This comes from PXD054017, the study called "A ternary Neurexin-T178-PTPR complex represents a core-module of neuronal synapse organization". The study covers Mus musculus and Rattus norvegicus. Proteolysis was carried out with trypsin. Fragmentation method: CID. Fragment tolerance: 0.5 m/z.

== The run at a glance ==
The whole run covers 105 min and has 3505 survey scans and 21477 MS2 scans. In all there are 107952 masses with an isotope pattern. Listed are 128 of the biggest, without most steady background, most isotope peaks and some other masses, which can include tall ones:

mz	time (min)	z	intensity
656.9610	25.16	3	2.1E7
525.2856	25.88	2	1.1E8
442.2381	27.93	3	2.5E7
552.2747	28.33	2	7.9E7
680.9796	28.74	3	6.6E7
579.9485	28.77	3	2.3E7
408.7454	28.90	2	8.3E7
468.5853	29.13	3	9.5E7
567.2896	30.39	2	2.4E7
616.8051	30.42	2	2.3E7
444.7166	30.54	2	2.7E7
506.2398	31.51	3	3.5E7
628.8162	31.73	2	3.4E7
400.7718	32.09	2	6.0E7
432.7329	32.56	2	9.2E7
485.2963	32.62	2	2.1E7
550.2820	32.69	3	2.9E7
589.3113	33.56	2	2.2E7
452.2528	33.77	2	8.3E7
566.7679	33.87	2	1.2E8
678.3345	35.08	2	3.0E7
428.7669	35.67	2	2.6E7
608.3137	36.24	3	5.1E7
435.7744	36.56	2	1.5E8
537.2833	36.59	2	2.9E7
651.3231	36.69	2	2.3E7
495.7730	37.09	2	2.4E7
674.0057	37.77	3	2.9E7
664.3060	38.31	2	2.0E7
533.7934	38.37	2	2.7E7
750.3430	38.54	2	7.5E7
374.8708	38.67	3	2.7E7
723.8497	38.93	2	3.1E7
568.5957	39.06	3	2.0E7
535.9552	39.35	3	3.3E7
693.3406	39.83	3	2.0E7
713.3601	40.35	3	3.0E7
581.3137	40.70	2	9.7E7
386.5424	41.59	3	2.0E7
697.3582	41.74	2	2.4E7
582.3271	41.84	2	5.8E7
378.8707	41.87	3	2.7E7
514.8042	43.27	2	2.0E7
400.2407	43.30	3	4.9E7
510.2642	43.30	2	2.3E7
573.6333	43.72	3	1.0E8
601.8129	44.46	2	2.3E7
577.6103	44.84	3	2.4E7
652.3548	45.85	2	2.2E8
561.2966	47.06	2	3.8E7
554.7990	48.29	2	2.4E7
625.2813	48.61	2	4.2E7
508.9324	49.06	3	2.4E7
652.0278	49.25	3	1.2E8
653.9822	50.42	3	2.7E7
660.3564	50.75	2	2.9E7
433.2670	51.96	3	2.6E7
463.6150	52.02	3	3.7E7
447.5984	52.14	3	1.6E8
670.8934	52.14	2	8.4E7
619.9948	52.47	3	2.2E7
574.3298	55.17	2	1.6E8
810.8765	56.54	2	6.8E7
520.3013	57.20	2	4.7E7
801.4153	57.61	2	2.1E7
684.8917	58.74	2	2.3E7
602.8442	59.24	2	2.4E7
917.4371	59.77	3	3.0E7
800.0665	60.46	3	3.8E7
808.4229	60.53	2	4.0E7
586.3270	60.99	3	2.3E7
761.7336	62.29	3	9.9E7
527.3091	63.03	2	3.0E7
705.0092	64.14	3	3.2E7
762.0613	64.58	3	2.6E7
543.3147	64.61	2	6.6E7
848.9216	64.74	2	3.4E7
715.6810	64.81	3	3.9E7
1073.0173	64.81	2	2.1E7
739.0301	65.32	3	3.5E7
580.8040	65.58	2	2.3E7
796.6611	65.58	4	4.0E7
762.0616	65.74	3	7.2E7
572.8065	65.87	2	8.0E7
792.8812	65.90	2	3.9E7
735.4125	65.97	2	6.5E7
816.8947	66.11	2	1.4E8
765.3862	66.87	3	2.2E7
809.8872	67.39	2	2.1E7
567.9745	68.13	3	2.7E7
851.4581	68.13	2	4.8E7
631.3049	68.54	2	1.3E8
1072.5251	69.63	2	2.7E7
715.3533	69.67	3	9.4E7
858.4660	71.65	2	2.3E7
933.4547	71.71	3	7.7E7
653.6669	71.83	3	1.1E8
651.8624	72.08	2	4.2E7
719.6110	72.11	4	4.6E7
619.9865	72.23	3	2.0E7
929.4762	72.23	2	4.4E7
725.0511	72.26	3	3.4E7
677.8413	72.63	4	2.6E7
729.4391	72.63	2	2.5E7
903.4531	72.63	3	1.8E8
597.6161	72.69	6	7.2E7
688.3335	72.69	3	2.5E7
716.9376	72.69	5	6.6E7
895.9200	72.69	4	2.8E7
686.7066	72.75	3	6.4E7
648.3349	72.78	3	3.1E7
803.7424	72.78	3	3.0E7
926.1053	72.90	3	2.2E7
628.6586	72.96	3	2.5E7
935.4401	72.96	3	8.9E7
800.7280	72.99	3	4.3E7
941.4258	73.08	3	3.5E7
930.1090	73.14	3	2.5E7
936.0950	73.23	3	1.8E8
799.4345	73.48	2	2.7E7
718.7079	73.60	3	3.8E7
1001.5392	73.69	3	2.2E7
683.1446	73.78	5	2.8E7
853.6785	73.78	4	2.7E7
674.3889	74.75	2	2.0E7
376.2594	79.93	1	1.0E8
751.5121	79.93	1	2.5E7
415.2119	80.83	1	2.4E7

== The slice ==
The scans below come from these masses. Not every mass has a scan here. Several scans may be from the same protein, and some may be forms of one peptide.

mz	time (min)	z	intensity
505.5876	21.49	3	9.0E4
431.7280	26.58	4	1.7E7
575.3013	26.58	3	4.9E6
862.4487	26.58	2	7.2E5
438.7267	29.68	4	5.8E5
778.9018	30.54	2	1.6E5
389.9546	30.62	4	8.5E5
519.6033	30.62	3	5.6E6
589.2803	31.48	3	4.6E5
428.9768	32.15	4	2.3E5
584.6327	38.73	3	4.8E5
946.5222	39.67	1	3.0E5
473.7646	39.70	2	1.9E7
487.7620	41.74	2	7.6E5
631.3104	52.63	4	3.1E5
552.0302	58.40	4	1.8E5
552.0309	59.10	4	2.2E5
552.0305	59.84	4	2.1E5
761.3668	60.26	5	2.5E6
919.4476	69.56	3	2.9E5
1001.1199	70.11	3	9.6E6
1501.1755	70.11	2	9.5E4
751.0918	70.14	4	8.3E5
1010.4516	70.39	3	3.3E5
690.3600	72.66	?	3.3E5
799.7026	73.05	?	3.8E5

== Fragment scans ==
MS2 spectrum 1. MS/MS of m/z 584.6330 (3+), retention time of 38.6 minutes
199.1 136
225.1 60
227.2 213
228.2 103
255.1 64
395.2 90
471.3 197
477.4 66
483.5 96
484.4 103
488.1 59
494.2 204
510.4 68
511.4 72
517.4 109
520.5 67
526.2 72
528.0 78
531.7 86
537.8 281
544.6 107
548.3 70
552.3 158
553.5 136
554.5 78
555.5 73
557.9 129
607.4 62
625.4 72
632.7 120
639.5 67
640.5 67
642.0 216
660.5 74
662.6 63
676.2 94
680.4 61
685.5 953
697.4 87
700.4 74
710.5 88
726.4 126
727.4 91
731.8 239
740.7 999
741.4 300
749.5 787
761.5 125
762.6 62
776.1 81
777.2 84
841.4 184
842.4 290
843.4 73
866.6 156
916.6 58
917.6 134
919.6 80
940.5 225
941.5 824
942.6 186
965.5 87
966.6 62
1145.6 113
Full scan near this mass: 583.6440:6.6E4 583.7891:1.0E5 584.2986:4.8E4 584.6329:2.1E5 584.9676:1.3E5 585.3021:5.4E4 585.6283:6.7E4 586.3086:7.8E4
Fragment ions: 255.1: b2, 517.4: y4, 537.8: y14(3+), 607.4: b5, 642.0: y11(2+), 685.5: y12(2+), 740.7: y13-H2O(2+), 749.5: y13(2+), 761.5: y6, 762.6: y6+i, 919.6: y8, 1145.6: y10
Best match: (fo)-LIQSHPESAEDLKEK (75%)

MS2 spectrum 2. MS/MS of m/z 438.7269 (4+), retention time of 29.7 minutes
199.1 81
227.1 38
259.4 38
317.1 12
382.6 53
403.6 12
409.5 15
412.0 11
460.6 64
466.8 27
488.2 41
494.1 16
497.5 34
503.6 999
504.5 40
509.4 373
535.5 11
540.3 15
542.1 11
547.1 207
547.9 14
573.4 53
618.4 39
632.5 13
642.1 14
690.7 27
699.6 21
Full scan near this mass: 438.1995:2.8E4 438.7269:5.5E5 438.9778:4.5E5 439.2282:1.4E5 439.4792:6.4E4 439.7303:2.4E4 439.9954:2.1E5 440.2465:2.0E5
Fragment ions: 199.1: a2, 227.1: b2, 382.6: y10(3+), 466.8: y12(3+), 503.6: y13-H2O(3+) or y13-NH3(3+), 509.4: y13(3+), 547.1: y14(3+), 573.4: y10(2+), 618.4: b11(2+), 699.6: y12(2+)
Best match: LIQS(fo)HPESAEDLKEK (55%); or (fo)-LIQSHPESAEDLKEK (20%); or LIQSHPES(fo)AEDLKEK (15%)
The peaks do not settle the modification site.

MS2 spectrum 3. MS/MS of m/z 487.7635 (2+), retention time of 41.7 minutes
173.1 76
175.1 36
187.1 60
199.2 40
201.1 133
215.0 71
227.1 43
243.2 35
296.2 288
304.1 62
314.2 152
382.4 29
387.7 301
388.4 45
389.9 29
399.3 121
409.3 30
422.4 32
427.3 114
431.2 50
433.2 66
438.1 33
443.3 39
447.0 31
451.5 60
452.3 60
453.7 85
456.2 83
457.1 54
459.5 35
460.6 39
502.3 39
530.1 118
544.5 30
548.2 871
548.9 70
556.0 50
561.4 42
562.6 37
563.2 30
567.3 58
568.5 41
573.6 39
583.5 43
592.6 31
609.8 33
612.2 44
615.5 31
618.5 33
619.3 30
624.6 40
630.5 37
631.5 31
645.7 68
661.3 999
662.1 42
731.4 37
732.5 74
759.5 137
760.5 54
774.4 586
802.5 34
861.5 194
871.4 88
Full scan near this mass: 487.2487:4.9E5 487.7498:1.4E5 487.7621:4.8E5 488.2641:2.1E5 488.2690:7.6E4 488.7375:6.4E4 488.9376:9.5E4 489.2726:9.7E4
Fragment ions: 173.1: a2, 175.1: y1, 201.1: b2, 296.2: b3-H2O, 304.1: y2, 314.2: b3, 387.7: y6(2+), 399.3: a4, 409.3: b4-H2O, 427.3: b4, 433.2: y3, 548.2: y4, 661.3: y5, 774.4: y6, 861.5: y7
Best match: LSILS(fo)EER (90%)

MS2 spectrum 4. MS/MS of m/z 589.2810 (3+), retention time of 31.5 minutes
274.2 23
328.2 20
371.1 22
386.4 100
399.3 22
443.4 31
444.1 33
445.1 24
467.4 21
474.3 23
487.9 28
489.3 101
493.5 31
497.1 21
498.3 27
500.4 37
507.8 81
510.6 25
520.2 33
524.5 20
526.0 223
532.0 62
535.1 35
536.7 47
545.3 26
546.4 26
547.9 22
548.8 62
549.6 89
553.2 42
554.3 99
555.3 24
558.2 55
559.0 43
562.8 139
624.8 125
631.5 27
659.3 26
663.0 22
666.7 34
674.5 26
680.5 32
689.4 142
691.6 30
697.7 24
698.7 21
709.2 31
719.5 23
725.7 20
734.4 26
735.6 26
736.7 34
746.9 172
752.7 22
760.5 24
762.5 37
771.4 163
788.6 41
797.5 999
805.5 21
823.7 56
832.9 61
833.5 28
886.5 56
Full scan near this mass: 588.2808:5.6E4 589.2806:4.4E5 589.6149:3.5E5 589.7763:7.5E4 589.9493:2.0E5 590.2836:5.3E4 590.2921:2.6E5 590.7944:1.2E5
Fragment ions: 274.2: b3, 386.4: y7(2+), 489.3: b9-H2O(2+), 507.8: y9(2+), 624.8: y11(2+), 674.5: y6, 689.4: y12(2+), 746.9: y13(2+), 771.4: y7, 797.5: y14(2+), 886.5: y8
Best match: TATDEAYKDPS(fo)NLQGK (90%)

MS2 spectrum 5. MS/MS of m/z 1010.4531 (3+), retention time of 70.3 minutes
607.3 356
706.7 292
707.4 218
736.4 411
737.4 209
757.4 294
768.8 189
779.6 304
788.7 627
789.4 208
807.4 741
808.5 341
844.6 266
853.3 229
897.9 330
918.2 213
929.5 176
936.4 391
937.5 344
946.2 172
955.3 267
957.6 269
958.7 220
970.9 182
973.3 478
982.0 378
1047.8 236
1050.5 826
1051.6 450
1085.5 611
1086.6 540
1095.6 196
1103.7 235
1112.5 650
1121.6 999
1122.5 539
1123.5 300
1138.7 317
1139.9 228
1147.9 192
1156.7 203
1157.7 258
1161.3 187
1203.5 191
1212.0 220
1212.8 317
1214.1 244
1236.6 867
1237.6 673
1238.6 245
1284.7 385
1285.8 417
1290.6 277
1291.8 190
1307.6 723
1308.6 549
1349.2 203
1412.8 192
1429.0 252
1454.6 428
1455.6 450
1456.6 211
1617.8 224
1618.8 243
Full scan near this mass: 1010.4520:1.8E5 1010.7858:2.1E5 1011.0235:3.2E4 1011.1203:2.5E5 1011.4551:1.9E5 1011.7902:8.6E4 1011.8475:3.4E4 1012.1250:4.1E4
Fragment ions: 607.3: y4, 736.4: y5, 737.4: y5+i, 757.4: b6, 788.7: b13(2+), 789.4: y6-H2O, 807.4: y6, 808.5: y6+i, 897.9: b15(2+), 936.4: y7, 946.2: b16-H2O(2+), 955.3: b16(2+), 957.6: b8, 973.3: y16(2+), 1047.8: b18(2+), 1050.5: y8, 1051.6: y8+i, 1085.5: b9, 1112.5: b19(2+), 1121.6: y9, 1122.5: y9+i, 1147.9: b20(2+), 1156.7: b10, 1212.0: b21(2+), 1236.6: y10, 1237.6: y10+i, 1284.7: b11, 1290.6: y11-NH3, 1307.6: y11, 1308.6: y11+i, 1412.8: b12, 1454.6: y12, 1455.6: y12+i, 1617.8: y13, 1618.8: y13+i
Best match: RQDLEDSLQAQQYFADANEAES(fo)WMR (85%)

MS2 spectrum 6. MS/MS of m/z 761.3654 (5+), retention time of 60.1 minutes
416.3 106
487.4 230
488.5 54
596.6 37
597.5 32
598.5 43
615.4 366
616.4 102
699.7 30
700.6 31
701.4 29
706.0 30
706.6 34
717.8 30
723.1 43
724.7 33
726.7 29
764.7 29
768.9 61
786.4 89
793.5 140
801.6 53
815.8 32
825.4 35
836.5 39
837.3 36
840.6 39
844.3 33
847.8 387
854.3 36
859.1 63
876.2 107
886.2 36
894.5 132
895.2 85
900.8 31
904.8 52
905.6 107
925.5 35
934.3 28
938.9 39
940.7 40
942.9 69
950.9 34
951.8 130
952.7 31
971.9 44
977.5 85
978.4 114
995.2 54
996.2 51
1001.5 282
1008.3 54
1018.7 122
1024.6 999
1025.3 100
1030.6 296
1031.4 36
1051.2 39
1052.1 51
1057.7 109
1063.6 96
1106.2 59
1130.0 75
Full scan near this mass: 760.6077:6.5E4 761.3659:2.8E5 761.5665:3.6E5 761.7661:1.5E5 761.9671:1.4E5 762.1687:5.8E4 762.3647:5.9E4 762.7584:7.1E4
Fragment ions: 416.3: y3, 487.4: y4, 488.5: y4+i, 615.4: y5, 616.4: y5+i, 801.6: y7, 894.5: y16(2+) or b15(2+), 1001.5: b26(3+), 1030.6: b27(3+), 1063.6: b28(3+)
Best match: DADETKEWIEEKNQALN(deam)TDNYGHDLASVQALQR (30%); or DADETKEWIEEKNQALNTDNYGHDLASVQALQR at M+1 (25%); or DADETKEWIEEKNQALNTDN(deam)YGHDLASVQALQR (20%)

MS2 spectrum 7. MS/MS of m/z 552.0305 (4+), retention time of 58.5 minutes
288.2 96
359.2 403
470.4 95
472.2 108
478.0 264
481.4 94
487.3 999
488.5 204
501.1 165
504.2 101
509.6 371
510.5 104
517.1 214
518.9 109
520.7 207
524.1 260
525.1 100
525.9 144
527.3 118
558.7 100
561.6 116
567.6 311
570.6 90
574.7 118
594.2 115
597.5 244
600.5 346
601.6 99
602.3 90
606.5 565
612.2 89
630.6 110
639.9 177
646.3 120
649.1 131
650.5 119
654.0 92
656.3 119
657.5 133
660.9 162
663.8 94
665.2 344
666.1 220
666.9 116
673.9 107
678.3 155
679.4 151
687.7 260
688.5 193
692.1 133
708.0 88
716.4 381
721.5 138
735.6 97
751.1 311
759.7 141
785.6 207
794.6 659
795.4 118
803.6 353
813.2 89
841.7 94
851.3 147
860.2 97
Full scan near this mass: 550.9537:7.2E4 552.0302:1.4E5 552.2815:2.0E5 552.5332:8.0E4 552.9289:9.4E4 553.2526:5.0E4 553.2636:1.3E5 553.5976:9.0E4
Fragment ions: 288.2: y2, 359.2: y3, 487.3: y4, 488.5: y4+i, 600.5: y5, 601.6: y5+i, 606.5: b11(2+), 716.4: b13(2+), 751.1: b14-H2O(2+), 794.6: b15-H2O(2+), 803.6: b15(2+), 860.2: b16(2+)
Best match: KHEALMS(fo)DLSAYGSSIQALR (35%); or (fo)-KHEALMSDLSAYGSSIQALR (35%); or KHEALMSDLS(fo)AYGSSIQALR (10%); or K(fo)HEALMSDLSAYGSSIQALR (5%)
The peaks do not settle the modification site.

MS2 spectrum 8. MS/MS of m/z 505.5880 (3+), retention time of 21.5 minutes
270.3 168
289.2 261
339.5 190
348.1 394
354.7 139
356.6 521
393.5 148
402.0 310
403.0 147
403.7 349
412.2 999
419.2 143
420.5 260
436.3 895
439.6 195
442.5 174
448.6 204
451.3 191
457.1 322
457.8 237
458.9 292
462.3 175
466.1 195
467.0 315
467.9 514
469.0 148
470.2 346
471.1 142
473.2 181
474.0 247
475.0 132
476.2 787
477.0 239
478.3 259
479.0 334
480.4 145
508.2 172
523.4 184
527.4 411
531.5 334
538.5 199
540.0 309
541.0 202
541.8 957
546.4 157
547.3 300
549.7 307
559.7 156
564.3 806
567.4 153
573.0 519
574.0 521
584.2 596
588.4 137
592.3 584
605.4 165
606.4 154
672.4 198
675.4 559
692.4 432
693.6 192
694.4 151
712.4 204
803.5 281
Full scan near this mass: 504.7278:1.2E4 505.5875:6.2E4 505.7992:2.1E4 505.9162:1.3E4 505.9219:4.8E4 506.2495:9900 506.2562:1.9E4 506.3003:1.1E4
Fragment ions: 270.3: b2, 289.2: y2, 356.6: b6(2+), 412.2: b7(2+), 419.2: y3-NH3, 436.3: y3, 470.2: b4, 471.1: b4+i, 476.2: b8(2+), 523.4: y8(2+), 564.3: y4, 584.2: b5, 692.4: y5, 712.4: b6, 803.5: y6
Best match: LREANQQ(-nh3)QQFNR (60%)

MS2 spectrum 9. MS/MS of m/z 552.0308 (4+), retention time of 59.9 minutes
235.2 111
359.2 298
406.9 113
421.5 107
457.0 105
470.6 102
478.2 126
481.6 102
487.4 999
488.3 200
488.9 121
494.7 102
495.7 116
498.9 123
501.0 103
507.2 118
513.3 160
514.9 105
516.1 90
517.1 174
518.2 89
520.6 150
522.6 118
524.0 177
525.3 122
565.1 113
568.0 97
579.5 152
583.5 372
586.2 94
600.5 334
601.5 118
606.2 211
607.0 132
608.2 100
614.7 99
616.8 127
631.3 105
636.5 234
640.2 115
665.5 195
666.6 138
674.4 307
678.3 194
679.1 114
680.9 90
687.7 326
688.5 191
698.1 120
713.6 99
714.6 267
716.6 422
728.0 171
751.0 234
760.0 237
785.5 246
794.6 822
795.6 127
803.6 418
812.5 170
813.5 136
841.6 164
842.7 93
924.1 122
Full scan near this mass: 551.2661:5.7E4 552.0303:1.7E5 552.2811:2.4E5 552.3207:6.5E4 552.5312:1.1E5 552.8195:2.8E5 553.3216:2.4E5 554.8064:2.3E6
Fragment ions: 359.2: y3, 457.0: b8(2+), 487.4: y4, 488.3: y4+i, 513.3: b9(2+), 579.5: b5, 600.5: y5, 601.5: y5+i, 687.7: y6 or b12(2+), 716.6: b13(2+), 760.0: b14(2+), 794.6: b15-H2O(2+), 803.6: b15(2+), 924.1: b17(2+)
Best match: KHEALMSDLS(fo)AYGSSIQALR (55%); or (fo)-KHEALMSDLSAYGSSIQALR (15%); or KHEALMS(fo)DLSAYGSSIQALR (10%); or KHEALMSDLSAYGS(fo)SIQALR (5%)
The peaks do not settle the modification site.

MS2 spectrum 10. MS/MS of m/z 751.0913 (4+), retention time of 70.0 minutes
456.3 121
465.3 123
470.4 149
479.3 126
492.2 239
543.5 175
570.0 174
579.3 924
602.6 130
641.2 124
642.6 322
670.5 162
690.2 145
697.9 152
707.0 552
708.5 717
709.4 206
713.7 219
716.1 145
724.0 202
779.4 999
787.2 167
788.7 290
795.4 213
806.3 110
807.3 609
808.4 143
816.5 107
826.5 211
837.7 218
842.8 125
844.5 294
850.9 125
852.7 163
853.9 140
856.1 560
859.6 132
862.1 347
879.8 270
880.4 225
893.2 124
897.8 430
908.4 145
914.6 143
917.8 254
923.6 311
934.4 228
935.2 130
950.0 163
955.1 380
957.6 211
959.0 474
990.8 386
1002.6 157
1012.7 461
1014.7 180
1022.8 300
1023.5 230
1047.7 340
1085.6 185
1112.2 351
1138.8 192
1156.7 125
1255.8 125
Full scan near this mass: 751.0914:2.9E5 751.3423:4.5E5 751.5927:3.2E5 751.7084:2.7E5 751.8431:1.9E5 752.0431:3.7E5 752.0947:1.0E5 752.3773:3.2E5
Compared with scan 5, the neutral mass is about 28.00 Da lighter. Recurring here: that scan's b8, b9, b10, b13(2+), b15(2+), b16(2+), b18(2+) and b19(2+). Shifted by that mass, divided by the ion's charge: that scan's y4 to 579.3, y5 to 708.5, y6 to 779.4, y7 to 908.4, y16(2+) to 959.0.
Fragment ions: 479.3: b8(2+), 492.2: y3, 543.5: b9(2+), 579.3: y4, 642.6: b5, 707.0: b12(2+), 708.5: y5, 709.4: y5+i, 779.4: y6, 788.7: b13(2+), 795.4: y13(2+), 826.5: b7-H2O, 844.5: b7, 859.6: y14(2+), 862.1: b14(2+), 897.8: b15(2+), 908.4: y7, 923.6: y15(2+), 955.1: b16(2+), 957.6: b8, 959.0: y16(2+), 990.8: b17(2+), 1047.7: b18(2+), 1085.6: b9, 1112.2: b19(2+), 1138.8: b20-H2O(2+) or b10-H2O, 1156.7: b10, 1255.8: b22(2+)
Best match: RQDLEDSLQAQQYFADANEAESWMR (99%)

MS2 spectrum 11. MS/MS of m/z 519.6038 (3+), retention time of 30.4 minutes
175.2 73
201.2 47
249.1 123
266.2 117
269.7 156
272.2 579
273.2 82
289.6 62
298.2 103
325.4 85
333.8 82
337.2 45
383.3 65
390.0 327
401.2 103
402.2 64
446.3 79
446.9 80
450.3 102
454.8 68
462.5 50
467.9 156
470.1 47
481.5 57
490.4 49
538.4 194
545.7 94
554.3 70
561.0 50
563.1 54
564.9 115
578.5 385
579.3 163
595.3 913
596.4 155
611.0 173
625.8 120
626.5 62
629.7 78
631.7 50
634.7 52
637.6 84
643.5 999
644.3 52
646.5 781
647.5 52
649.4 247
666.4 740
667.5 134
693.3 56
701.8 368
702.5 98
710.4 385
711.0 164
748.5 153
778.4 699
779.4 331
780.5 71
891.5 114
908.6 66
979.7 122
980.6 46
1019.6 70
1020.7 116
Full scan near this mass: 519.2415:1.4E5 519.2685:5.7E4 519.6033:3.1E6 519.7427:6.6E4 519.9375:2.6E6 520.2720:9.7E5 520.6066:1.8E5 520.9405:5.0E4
Fragment ions: 175.2: y1, 201.2: y3(2+), 249.1: b2-NH3, 266.2: b2, 269.7: y4(2+), 272.2: y2, 325.4: b6(2+), 333.8: y6(2+), 337.2: b3, 383.3: y3-H2O, 390.0: b7(2+), 401.2: y3, 450.3: b4, 454.8: y8(2+), 490.4: y9(2+), 538.4: y4, 554.3: y10(2+), 578.5: b5, 579.3: b5+i, 595.3: y5, 596.4: y5+i, 611.0: y11(2+), 637.6: y12-H2O(2+), 643.5: b12(2+), 646.5: y12(2+), 649.4: b6, 666.4: y6, 667.5: y6+i, 710.4: y13(2+), 778.4: b7, 891.5: b8, 908.6: y8, 979.7: y9, 980.6: y9+i, 1019.6: b10
Best match: HQALQAEIAGHEPR (99%)

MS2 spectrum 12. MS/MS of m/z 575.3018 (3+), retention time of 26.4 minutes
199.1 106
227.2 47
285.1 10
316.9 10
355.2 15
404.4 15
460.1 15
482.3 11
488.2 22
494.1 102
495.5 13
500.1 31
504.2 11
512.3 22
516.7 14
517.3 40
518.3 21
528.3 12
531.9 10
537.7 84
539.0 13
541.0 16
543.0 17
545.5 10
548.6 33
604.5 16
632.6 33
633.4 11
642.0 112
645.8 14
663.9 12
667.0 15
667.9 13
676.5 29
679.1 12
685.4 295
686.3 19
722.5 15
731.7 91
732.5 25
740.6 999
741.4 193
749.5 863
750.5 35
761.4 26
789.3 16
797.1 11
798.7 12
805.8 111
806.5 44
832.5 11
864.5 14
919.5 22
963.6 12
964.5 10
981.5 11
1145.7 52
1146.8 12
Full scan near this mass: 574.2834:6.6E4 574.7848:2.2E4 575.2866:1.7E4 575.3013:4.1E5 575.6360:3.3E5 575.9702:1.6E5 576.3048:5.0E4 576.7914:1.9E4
Fragment ions: 227.2: b2, 494.1: y13-H2O(3+), 500.1: y13(3+), 517.3: y4, 537.7: y14(3+) or b10-H2O(2+), 632.6: y5, 633.4: y5+i, 642.0: y11(2+), 676.5: b6, 685.4: y12(2+), 740.6: y13-H2O(2+), 749.5: y13(2+), 761.4: y6, 805.8: y14(2+), 832.5: y7, 919.5: y8, 963.6: b9, 1145.7: y10, 1146.8: y10+i
Best match: LIQSHPESAEDLKEK (99%)

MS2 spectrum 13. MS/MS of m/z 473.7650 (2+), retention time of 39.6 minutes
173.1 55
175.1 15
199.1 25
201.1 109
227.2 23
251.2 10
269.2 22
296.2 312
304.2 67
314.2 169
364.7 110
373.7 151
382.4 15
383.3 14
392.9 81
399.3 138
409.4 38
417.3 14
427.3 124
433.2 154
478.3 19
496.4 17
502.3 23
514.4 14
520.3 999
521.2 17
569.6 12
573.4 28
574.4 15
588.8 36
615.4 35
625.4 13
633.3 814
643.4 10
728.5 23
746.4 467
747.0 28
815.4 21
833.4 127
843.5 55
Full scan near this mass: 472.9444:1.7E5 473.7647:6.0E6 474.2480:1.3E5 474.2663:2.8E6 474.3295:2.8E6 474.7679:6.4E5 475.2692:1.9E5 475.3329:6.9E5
Against scan 3, the neutral mass is about 28.00 Da lighter. Shared peaks include that scan's b2, b3, b4, y1, y2 and y3. Shifted by that mass, divided by the ion's charge: that scan's y4 to 520.3, y5 to 633.3, y6 to 746.4, y6(2+) to 373.7, y7 to 833.4.
Fragment ions: 173.1: a2, 175.1: y1, 201.1: b2, 296.2: b3-H2O, 304.2: y2, 314.2: b3, 364.7: y6-H2O(2+), 373.7: y6(2+), 399.3: a4, 409.4: b4-H2O, 427.3: b4, 433.2: y3, 502.3: y4-H2O, 514.4: b5, 520.3: y4, 521.2: y4+i, 625.4: b6-H2O, 633.3: y5, 728.5: y6-H2O, 746.4: y6, 815.4: y7-H2O, 833.4: y7
Best match: LSILSEER (99%)

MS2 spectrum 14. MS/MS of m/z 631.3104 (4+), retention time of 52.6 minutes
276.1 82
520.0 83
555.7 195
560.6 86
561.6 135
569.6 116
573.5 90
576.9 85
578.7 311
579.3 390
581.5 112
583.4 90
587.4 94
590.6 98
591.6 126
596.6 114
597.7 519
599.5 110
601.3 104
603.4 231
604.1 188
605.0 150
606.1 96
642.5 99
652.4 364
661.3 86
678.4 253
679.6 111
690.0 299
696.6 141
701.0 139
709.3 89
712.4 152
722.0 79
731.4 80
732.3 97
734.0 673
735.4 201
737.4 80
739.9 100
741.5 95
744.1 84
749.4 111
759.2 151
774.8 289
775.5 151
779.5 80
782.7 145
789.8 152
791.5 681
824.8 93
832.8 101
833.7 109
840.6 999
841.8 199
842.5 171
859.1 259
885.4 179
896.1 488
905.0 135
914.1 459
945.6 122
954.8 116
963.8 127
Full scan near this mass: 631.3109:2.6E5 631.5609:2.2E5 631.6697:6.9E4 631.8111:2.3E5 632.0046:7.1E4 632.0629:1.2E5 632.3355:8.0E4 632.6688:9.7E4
Fragment ions: 573.5: y5, 597.7: b5, 652.4: y12(2+), 696.6: b6, 734.0: y13(2+), 741.5: y7-H2O, 791.5: y14(2+), 840.6: b8, 914.1: y17(2+), 963.8: y18(2+)
Best match: EKEPIVGSTDYGKDEDS(fo)AEALLK (70%)

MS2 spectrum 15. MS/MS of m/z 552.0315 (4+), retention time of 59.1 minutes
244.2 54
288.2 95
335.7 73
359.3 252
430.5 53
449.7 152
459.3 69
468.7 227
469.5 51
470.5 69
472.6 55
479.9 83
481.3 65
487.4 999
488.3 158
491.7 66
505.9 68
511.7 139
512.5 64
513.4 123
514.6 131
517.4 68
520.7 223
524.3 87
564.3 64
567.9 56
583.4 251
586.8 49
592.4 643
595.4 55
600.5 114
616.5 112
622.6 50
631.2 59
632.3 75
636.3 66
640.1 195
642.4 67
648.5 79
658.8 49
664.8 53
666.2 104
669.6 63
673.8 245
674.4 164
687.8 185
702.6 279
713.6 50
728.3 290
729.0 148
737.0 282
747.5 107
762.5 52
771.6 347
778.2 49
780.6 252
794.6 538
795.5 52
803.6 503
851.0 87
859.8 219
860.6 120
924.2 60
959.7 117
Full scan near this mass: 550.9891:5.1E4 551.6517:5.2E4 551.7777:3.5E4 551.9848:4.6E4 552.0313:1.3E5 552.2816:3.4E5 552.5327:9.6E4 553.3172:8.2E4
Fragment ions: 288.2: y2, 359.3: y3, 430.5: y8(2+), 470.5: y4-NH3, 487.4: y4, 488.3: y4+i, 513.4: b9(2+), 583.4: b11-H2O(2+) or y5-NH3, 592.4: b11(2+), 600.5: y5, 669.6: y6-H2O, 702.6: b13(2+), 794.6: b15-H2O(2+), 803.6: b15(2+), 851.0: b16-H2O(2+), 859.8: y8, 860.6: y8+i, 924.2: b17(2+), 959.7: b18(2+)
Best match: KHEALMSDLSAYGS(fo)SIQALR (30%); or KHEALMSDLSAYGSS(fo)IQALR (10%)
The peaks do not settle the modification site.

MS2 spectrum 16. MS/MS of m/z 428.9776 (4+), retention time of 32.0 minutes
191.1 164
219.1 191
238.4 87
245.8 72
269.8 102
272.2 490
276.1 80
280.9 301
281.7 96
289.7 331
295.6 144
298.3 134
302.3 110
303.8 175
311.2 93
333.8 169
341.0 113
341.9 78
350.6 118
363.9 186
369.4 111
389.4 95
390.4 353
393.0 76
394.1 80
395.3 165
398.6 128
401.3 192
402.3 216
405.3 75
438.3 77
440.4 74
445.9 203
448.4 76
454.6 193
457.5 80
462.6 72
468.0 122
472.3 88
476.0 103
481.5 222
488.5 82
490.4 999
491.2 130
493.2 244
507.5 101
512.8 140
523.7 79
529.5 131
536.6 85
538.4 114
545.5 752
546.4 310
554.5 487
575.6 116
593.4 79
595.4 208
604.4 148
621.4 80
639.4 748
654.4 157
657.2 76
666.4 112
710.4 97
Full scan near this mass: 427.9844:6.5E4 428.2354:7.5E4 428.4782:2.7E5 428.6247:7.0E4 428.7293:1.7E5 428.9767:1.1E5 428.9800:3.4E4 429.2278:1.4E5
Relative to scan 11, this peptide measures about 156.09 Da heavier. The peaks in common include scan 11's y2, y3, y4, y5, y6, y9(2+), y10(2+) and y13(2+). Moved by the same mass: scan 11's b3 to 493.2 (b4 here).
Fragment ions: 272.2: y2, 276.1: b2-H2O, 303.8: b5(2+) or y8(3+), 390.4: y7(2+), 401.3: y3, 405.3: b3-NH3, 490.4: y9(2+), 493.2: b4, 538.4: y4, 554.5: y10(2+), 595.4: y5, 657.2: b12(2+), 666.4: y6, 710.4: y13(2+)
Best match: (fo)-KHQALQAEIAGHEPR (65%); or K(fo)HQALQAEIAGHEPR (15%)
The peaks do not settle the modification site.

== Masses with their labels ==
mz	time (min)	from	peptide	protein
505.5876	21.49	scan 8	LREANQQ(-nh3)QQFNR (uncertain)	Sptan1, if the peptide is right
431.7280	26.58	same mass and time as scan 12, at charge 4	LIQSHPESAEDLKEK	Sptan1
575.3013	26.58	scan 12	LIQSHPESAEDLKEK	Sptan1
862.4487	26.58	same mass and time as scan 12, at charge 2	LIQSHPESAEDLKEK	Sptan1
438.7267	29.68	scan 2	LIQS(fo)HPESAEDLKEK (site uncertain)	Sptan1
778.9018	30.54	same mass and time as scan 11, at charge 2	HQALQAEIAGHEPR	Sptan1
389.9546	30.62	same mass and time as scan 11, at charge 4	HQALQAEIAGHEPR	Sptan1
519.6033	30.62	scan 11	HQALQAEIAGHEPR	Sptan1
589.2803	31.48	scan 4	TATDEAYKDPS(fo)NLQGK	Sptan1
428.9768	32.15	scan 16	(fo)-KHQALQAEIAGHEPR (site uncertain)	Sptan1
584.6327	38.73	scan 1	(fo)-LIQSHPESAEDLKEK (uncertain)	Sptan1, if the peptide is right
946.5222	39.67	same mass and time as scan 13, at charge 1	LSILSEER	Sptan1
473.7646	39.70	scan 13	LSILSEER	Sptan1
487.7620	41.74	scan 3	LSILS(fo)EER	Sptan1
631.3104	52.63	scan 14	EKEPIVGSTDYGKDEDS(fo)AEALLK (uncertain)	Sptan1, if the peptide is right
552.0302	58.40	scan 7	KHEALMS(fo)DLSAYGSSIQALR (site uncertain)	Sptan1
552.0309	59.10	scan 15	KHEALMSDLSAYGS(fo)SIQALR (only a guess)	Sptan1, if the peptide is right
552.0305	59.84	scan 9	KHEALMSDLS(fo)AYGSSIQALR (uncertain)	Sptan1, if the peptide is right
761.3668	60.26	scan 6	DADETKEWIEEKNQALN(deam)TDNYGHDLASVQALQR (only a guess)	Sptan1, if the peptide is right
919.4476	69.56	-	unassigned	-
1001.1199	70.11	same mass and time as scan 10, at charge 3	RQDLEDSLQAQQYFADANEAESWMR	Sptan1
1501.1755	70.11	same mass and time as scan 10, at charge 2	RQDLEDSLQAQQYFADANEAESWMR	Sptan1
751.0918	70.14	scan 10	RQDLEDSLQAQQYFADANEAESWMR	Sptan1
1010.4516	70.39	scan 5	RQDLEDSLQAQQYFADANEAES(fo)WMR	Sptan1
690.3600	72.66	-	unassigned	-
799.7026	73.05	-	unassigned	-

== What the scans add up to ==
- Scans 2, 3, 4, 5, 7, 10, 11, 12, 13 and 16: 7 peptides of Spectrin alpha chain, non-erythrocytic 1 (Sptan1, P16546, Mus musculus). These scans cover residues 442-449, 595-610, 825-839, 883-907, 931-950 and 1299-1313 of its 2472 residues. Scans 1, 6, 8, 9, 14 and 15 may belong here too.